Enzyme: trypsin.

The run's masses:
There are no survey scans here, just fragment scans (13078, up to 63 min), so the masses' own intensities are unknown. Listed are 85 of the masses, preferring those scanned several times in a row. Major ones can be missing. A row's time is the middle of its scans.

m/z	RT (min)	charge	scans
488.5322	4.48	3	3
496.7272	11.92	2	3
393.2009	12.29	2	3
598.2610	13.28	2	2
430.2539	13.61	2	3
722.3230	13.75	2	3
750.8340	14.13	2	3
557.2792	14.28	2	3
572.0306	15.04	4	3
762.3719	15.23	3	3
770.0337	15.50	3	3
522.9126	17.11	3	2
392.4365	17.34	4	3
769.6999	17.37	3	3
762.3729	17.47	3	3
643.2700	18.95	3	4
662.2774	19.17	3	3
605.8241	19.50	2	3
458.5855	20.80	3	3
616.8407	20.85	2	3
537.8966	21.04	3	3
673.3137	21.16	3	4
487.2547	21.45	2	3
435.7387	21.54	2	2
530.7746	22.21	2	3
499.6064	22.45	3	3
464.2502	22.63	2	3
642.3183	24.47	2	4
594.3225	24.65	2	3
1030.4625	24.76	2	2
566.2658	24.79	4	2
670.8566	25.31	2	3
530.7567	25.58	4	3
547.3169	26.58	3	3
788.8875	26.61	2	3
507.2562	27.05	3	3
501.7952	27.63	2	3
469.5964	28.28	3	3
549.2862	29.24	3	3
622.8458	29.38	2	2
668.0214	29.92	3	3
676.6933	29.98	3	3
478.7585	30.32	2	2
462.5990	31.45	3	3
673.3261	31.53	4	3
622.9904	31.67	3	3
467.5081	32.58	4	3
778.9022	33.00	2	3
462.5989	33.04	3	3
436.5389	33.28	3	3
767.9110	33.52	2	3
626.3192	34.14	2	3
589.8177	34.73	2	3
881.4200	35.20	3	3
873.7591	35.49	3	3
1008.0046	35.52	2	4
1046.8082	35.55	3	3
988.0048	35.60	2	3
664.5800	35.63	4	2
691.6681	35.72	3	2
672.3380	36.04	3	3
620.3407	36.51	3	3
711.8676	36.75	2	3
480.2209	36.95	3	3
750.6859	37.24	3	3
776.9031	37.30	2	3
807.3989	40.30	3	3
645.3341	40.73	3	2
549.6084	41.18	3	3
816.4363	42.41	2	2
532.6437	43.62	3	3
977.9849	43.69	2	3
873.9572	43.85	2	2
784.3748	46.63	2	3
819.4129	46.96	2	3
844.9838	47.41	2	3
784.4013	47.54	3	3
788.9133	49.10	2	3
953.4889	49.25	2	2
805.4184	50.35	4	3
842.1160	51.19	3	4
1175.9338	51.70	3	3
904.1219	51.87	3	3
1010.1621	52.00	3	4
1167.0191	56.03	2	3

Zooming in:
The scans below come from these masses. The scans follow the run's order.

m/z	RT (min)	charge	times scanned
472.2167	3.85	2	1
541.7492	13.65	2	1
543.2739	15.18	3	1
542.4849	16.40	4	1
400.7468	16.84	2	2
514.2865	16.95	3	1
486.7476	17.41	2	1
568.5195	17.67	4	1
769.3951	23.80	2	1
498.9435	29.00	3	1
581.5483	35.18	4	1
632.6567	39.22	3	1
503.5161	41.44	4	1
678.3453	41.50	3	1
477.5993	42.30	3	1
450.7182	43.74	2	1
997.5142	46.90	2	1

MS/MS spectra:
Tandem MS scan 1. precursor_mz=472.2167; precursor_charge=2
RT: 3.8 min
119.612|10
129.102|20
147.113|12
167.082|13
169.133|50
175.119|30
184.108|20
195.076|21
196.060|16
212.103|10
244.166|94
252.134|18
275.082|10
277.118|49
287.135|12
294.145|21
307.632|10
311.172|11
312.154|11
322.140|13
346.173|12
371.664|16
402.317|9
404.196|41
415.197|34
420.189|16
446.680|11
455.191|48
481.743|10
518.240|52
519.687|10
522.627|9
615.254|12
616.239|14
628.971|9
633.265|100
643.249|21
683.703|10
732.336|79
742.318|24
Peptide: NPVDNC(cam)PK 0.99
Annotation:
129.102	y(1)-H2O
147.113	y(1)
184.108	a(2)
195.076	b(2)-NH3
212.103	b(2)
244.166	y(2)
275.082	internal NC(cam)
294.145	b(3)-NH3
311.172	b(3)
312.154	internal PVD
404.196	y(3)
415.197	y(7)(2+)
518.240	y(4)
615.254	y(5)-H2O
616.239	y(5)-NH3
633.265	y(5)
732.336	y(6)

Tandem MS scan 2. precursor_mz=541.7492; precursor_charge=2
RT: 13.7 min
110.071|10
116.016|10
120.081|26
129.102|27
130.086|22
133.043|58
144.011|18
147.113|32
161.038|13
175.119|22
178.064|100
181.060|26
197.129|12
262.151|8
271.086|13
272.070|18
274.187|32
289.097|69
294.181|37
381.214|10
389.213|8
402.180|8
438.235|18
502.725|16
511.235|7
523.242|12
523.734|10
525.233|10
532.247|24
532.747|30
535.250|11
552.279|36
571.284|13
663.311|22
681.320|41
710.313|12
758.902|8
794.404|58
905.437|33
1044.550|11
Peptide: C(cam)QLENGSFK 0.99
Annotation:
120.081	imm F
129.102	y(1)-H2O
130.086	y(1)-NH3
133.043	a(1)
147.113	y(1)
271.086	b(2)-H2O
272.070	b(2)-NH3
289.097	b(2)
294.181	y(2)
381.214	y(3)
402.180	b(3)
438.235	y(4)
532.747	p-H2O(2+)
535.250	y(5)-NH3
552.279	y(5)
663.311	y(6)-H2O
681.320	y(6)
794.404	y(7)
905.437	y(8)-NH3

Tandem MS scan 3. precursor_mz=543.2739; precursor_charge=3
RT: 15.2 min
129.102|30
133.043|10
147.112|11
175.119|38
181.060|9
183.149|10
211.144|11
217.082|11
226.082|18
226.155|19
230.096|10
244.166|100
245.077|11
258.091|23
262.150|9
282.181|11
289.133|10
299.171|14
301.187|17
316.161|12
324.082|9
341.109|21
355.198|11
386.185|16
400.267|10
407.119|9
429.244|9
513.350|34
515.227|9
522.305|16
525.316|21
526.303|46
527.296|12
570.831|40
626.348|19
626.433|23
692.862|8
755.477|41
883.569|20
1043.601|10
Peptide: ENDEPC(cam)KEILRPK 0.99
Annotation:
129.102	y(1)-H2O
133.043	imm C(cam)
147.112	y(1)
217.082	internal DE-CO
226.082	b(2)-H2O
226.155	y(2)-H2O
230.096	internal PC(cam)-CO
244.166	y(2)
245.077	internal DE
258.091	internal PC(cam)
289.133	internal C(cam)K
341.109	b(3)-H2O
386.185	internal PC(cam)K
400.267	y(3)
513.350	y(4)
515.227	internal EPC(cam)K
522.305	y(8)(2+)
570.831	y(9)(2+)
626.348	y(10)-H2O(2+)
626.433	y(5)
692.862	y(11)(2+)
755.477	y(6)
883.569	y(7)
1043.601	y(8)

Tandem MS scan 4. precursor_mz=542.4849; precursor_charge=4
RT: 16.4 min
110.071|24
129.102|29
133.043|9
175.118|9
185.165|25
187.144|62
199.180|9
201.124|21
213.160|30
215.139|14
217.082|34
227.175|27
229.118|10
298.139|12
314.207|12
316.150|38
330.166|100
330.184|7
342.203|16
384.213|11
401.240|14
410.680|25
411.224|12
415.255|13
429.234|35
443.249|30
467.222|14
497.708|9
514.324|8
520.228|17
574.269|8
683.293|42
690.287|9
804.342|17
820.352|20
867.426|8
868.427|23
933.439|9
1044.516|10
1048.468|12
Peptide: VGDC(cam)KSEDEVDIHYC(cam)QGR 0.90
Annotation:
110.071	imm H
129.102	a(2)
133.043	imm C(cam)
175.118	y(1)
410.680	y(6)(2+)
467.222	y(7)(2+)
520.228	y(4)
574.269	y(9)(2+)
683.293	y(5)
804.342	y(13)(2+)
820.352	y(6)
933.439	y(7)
1048.468	y(8)

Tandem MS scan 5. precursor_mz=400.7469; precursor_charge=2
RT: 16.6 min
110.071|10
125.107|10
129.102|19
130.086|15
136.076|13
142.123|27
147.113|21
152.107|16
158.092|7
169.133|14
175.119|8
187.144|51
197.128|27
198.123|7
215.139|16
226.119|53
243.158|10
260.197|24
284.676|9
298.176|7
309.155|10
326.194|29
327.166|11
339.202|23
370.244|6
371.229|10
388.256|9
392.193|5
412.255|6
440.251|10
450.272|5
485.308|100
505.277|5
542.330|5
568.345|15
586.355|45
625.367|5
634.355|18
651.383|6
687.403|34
Peptide: LTTPQIK 0.99
Annotation:
129.102	y(1)-H2O
130.086	y(1)-NH3
147.113	y(1)
187.144	a(2)
197.128	b(2)-H2O
198.123	internal PQ-CO
215.139	b(2)
226.119	internal PQ
243.158	y(4)(2+)
260.197	y(2)
284.676	y(5)-H2O(2+)
298.176	b(3)-H2O
309.155	internal TPQ-H2O
327.166	internal TPQ
339.202	internal PQI
370.244	y(3)-H2O
371.229	y(3)-NH3
388.256	y(3)
440.251	internal TPQI
485.308	y(4)
568.345	y(5)-H2O
586.355	y(5)
687.403	y(6)

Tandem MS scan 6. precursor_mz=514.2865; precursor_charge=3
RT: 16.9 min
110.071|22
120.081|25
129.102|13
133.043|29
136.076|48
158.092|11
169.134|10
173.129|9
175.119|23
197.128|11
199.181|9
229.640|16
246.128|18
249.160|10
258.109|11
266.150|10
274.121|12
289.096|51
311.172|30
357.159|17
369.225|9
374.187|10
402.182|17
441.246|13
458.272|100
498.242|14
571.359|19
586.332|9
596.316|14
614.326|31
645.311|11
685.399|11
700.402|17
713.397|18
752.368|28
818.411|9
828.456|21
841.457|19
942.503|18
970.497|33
Peptide: VR(me)EQSVQEIPVSR 0.50 / VRE(me)QSVQEIPVSR 0.35 / none of these 0.15
Annotation, taking the likeliest candidate:
158.092	y(1)-NH3
169.134	internal PV-CO
175.119	y(1)
197.128	internal PV
229.640	y(4)(2+)
258.109	internal EQ
441.246	y(4)-NH3
458.272	y(4)
571.359	y(5)
586.332	a(5)
596.316	b(5)-H2O
614.326	b(5)
685.399	a(6)
700.402	y(6)
713.397	b(6)
828.456	y(7)
841.457	b(7)
942.503	a(8)
970.497	b(8)

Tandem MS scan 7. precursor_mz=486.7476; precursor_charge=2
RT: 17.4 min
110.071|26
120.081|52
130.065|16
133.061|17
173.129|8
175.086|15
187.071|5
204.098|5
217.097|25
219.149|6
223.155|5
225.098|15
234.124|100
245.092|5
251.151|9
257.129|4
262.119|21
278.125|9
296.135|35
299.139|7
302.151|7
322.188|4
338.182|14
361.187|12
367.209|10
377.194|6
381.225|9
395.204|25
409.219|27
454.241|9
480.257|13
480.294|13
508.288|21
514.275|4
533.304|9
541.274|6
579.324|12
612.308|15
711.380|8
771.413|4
Peptide: NFVASHIAN 0.99
Annotation:
110.071	imm H
120.081	imm F
133.061	y(1)
187.071	y(2)-NH3
204.098	y(2)
223.155	internal HI-CO
225.098	internal SH
234.124	a(2)
245.092	b(2)-NH3
251.151	internal HI
262.119	b(2)
278.125	internal ASH-H2O
296.135	internal ASH
322.188	internal HIA
338.182	internal SHI
361.187	b(3)
395.204	internal VASH
409.219	internal ASHI
454.241	y(4)
541.274	y(5)
612.308	y(6)
711.380	y(7)

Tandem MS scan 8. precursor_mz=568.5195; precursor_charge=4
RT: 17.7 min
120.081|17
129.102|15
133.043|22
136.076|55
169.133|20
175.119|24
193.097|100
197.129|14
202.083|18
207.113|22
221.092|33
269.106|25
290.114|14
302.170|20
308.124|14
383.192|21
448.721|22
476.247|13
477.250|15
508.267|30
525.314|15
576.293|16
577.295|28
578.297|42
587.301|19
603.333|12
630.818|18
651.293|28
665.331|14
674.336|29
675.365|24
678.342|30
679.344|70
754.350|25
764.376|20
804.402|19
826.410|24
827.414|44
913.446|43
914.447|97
Peptide: MHPVEGIC(cam)SSGTPVTDSQGRR 0.90
Annotation:
133.043	imm C(cam)
175.119	y(1)
269.106	b(2)
302.170	y(5)(2+)
383.192	internal PVEG
508.267	y(9)(2+)
578.297	y(11)-H2O(2+)
587.301	y(11)(2+)
603.333	y(5)
630.818	y(12)(2+)
651.293	b(6)
665.331	y(13)-H2O(2+)
674.336	y(13)(2+)
754.350	y(14)(2+)
764.376	b(7)

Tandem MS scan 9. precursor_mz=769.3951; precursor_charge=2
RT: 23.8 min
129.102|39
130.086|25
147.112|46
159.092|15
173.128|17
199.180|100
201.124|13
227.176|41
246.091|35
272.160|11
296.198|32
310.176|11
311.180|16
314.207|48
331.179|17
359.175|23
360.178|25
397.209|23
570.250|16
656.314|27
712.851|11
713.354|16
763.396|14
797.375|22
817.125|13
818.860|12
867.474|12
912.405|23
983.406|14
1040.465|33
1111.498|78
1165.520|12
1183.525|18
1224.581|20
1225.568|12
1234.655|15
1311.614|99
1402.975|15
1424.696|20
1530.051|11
Peptide: ILSLAQDQVGGSAEK plus a sodium ion in place of a proton (+21.982 Da), site not determined 0.90
Annotation:
129.102	y(1)-H2O
130.086	y(1)-NH3
147.112	y(1)
173.128	internal LS-CO
199.180	a(2)
201.124	internal LS
227.176	b(2)
272.160	internal SLA
296.198	b(3)-H2O
314.207	b(3)
570.250	y(6)
656.314	y(13)(2+)
712.851	y(14)(2+)
713.354	y(14)(2+)+i
797.375	y(8)
912.405	y(9)
1040.465	y(10)
1111.498	y(11)
1224.581	y(12)
1311.614	y(13)
1424.696	y(14)

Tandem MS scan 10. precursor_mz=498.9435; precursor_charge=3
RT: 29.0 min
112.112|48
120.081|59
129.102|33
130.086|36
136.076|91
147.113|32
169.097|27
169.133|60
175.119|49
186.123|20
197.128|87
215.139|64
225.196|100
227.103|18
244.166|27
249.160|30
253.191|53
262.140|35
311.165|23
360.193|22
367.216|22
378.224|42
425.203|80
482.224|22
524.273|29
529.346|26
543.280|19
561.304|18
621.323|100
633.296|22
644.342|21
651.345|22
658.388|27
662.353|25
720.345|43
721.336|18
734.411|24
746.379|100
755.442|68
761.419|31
Peptide: (cam)-FLKDTVLPVYDK 0.35 / FLKD(cam)TVLPVYDK 0.20 / FLK(cam)DTVLPVYDK 0.15 / none of these 0.30
Annotation, taking the likeliest candidate:
120.081	imm F
129.102	y(1)-H2O
130.086	y(1)-NH3
136.076	imm Y
147.113	y(1)
262.140	y(2)
311.165	y(5)(2+)
360.193	internal PVY
425.203	y(3)
524.273	y(4)
561.304	b(4)
621.323	y(5)
644.342	b(5)-H2O
662.353	b(5)
734.411	y(6)
761.419	b(6)

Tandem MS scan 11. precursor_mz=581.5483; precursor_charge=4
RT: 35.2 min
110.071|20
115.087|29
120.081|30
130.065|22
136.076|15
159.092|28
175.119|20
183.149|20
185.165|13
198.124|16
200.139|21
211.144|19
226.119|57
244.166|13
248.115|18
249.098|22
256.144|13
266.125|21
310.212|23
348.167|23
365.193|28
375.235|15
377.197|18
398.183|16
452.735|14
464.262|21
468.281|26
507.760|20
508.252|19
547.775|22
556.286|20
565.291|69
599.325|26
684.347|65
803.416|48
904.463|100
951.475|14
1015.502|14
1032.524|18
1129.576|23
Peptide: QHVVYGPWNLPQTGFSHLSR 0.99
Annotation:
110.071	imm H
120.081	imm F
136.076	imm Y
159.092	imm W
175.119	y(1)
183.149	internal LP-CO
198.124	internal PQ-CO
211.144	internal LP
226.119	internal PQ
248.115	b(2)-H2O
249.098	b(2)-NH3
266.125	b(2)
348.167	b(3)-NH3
365.193	b(3)
375.235	y(3)
377.197	y(10)(3+)
398.183	internal PWN
452.735	y(8)(2+)
464.262	b(4)
507.760	y(9)-H2O(2+)
508.252	y(9)-NH3(2+)
556.286	y(10)-H2O(2+)
565.291	y(10)(2+)
599.325	y(5)
684.347	b(6)
803.416	y(7)
904.463	y(8)
1015.502	y(9)-NH3
1032.524	y(9)
1129.576	y(10)

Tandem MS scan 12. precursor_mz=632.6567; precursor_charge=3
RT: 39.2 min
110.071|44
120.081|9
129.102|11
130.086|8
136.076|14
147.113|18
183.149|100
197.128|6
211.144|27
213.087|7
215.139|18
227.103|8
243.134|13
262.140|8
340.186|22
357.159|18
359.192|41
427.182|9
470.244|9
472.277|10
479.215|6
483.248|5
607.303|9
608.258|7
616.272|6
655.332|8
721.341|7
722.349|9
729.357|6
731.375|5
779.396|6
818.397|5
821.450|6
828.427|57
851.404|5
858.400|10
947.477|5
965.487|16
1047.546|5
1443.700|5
Peptide: PIELSDYIHPVC(cam)LPDK 0.99
Annotation:
110.071	imm H
129.102	y(1)-H2O
130.086	y(1)-NH3
136.076	imm Y
147.113	y(1)
183.149	a(2)
197.128	internal PV
211.144	b(2)
213.087	internal PD
215.139	internal IE-CO
243.134	internal IE
262.140	y(2)
340.186	b(3)
357.159	internal PVC(cam)
359.192	y(3)
470.244	internal PVC(cam)L
472.277	y(4)
479.215	internal LSDY
483.248	y(8)(2+)
655.332	b(6)
722.349	y(12)(2+)
731.375	y(6)
818.397	b(7)
828.427	y(7)
947.477	y(8)-H2O
965.487	y(8)
1443.700	y(12)

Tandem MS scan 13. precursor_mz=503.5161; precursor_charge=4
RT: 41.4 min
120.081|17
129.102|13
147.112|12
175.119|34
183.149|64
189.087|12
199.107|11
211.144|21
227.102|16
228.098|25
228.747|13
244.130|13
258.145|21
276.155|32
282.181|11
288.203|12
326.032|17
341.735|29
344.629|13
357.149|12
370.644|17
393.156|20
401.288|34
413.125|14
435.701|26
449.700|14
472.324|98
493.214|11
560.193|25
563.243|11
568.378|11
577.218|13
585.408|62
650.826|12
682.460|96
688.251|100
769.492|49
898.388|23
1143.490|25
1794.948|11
Peptide: C(cam)DHFQPISTGVSPLALIR 0.99
Annotation:
120.081	imm F
175.119	y(1)
183.149	internal PI-CO
189.087	internal ST
211.144	internal PI
244.130	internal GVS
258.145	internal TGV
282.181	internal PLA
288.203	y(2)
341.735	y(6)(2+)
344.629	b(5)(2+)
393.156	b(6)(2+)
401.288	y(3)
413.125	b(3)
449.700	b(7)(2+)
472.324	y(4)
493.214	b(8)(2+)
560.193	b(4)
563.243	b(10)-H2O(2+)
568.378	y(5)-NH3
585.408	y(5)
682.460	y(6)
688.251	b(5)
769.492	y(7)
898.388	b(7)
1143.490	b(10)

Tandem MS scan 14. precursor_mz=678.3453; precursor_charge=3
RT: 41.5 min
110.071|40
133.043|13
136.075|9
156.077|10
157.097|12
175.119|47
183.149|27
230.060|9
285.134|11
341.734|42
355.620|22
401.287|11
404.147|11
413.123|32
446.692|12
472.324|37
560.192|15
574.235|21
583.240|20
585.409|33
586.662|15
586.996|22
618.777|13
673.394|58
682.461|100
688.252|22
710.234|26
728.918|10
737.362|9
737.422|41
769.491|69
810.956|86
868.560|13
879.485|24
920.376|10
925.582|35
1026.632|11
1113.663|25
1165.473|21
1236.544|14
Peptide: no peptide assigned

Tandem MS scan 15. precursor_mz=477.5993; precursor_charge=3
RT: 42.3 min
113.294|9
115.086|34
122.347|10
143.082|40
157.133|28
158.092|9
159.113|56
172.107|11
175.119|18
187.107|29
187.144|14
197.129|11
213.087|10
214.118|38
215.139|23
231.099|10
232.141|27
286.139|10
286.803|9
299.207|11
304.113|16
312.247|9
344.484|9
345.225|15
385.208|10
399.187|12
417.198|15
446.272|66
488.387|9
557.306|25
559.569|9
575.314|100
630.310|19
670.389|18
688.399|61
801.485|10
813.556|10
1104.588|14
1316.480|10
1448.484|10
Peptide: AAAITSDILETLGR 0.99
Annotation:
115.086	a(2)
143.082	b(2)
158.092	y(1)-NH3
175.119	y(1)
187.144	internal IT-CO
197.129	internal IT-H2O
213.087	internal ET-H2O
214.118	b(3)
215.139	internal IT
231.099	internal ET
232.141	y(2)
304.113	internal TSD
345.225	y(3)
417.198	internal ITSD
446.272	y(4)
557.306	y(5)-H2O
575.314	y(5)
630.310	b(7)
670.389	y(6)-H2O
688.399	y(6)
801.485	y(7)
1104.588	y(10)

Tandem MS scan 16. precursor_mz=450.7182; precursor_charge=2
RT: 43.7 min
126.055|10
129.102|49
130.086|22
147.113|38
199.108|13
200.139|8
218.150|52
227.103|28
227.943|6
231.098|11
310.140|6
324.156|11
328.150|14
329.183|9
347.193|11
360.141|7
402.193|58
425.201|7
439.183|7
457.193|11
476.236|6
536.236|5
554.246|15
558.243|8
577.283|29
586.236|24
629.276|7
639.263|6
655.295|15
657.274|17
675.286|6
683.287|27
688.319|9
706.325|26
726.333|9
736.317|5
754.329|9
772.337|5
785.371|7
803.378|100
Peptide: PPETEEAK 0.99
Annotation:
129.102	y(1)-H2O
130.086	y(1)-NH3
147.113	y(1)
199.108	internal PE-CO
200.139	y(2)-H2O
218.150	y(2)
227.103	internal PE
231.098	internal ET
310.140	internal PET-H2O
324.156	b(3)
328.150	internal PET
329.183	y(3)-H2O
347.193	y(3)
360.141	internal ETE
402.193	y(7)(2+)
425.201	b(4)
457.193	internal PETE
476.236	y(4)
536.236	b(5)-H2O
554.246	b(5)
577.283	y(5)
586.236	internal PETEE
655.295	a(6)
657.274	internal PETEEA
683.287	b(6)
688.319	y(6)-H2O
706.325	y(6)
726.333	a(7)
736.317	b(7)-H2O
754.329	b(7)
785.371	y(7)-H2O
803.378	y(7)

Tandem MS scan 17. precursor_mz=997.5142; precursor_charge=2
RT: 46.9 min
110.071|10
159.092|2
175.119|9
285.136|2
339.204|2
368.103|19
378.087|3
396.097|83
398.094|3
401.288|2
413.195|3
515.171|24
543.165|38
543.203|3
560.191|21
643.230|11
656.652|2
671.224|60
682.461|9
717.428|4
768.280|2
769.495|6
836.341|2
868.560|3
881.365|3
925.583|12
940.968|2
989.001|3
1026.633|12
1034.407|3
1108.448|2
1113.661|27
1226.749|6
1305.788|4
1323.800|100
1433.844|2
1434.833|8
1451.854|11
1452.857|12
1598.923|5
Compared with scan 13, this peptide measures about 17.02 Da lighter. Shared peaks include that scan's y(1), y(3), y(6) and y(7). Moved by the same mass: scan 13's b(3) to 396.097, b(4) to 543.165, b(5) to 671.224, b(7) to 881.365.
Peptide: C(pyrocam)DHFQPISTGVSPLALIR 0.70 / none of these 0.30
Annotation:
110.071	imm H
175.119	y(1)
285.136	internal HF
339.204	internal QPI
368.103	a(3)
378.087	b(3)-H2O
396.097	b(3)
401.288	y(3)
413.195	internal HFQ
515.171	a(4)
543.165	b(4)
643.230	a(5)
671.224	b(5)
682.461	y(6)
717.428	y(14)-H2O(2+)
768.280	b(6)
769.495	y(7)
868.560	y(8)
881.365	b(7)
925.583	y(9)
989.001	p-NH3(2+)
1026.633	y(10)
1108.448	b(10)-H2O
1113.661	y(11)
1226.749	y(12)
1305.788	y(13)-H2O
1323.800	y(13)
1433.844	y(14)-H2O
1434.833	y(14)-NH3
1451.854	y(14)
1452.857	y(14)+i
1598.923	y(15)

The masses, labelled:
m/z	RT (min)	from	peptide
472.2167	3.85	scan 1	NPVDNC(cam)PK
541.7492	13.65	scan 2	C(cam)QLENGSFK
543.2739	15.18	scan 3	ENDEPC(cam)KEILRPK
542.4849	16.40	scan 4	VGDC(cam)KSEDEVDIHYC(cam)QGR
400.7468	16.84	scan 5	LTTPQIK
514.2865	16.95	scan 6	VR(me)EQSVQEIPVSR (site uncertain)
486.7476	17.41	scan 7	NFVASHIAN
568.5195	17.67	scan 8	MHPVEGIC(cam)SSGTPVTDSQGRR
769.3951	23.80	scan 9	ILSLAQDQVGGSAEK, carrying a sodium ion in place of a proton (+21.982 Da) at an undetermined site
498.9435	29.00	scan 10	(cam)-FLKDTVLPVYDK (only a guess)
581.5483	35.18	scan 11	QHVVYGPWNLPQTGFSHLSR
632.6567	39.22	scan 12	PIELSDYIHPVC(cam)LPDK
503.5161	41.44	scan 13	C(cam)DHFQPISTGVSPLALIR
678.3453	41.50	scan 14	unknown
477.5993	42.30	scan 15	AAAITSDILETLGR
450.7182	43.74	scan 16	PPETEEAK
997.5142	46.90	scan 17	C(pyrocam)DHFQPISTGVSPLALIR (uncertain)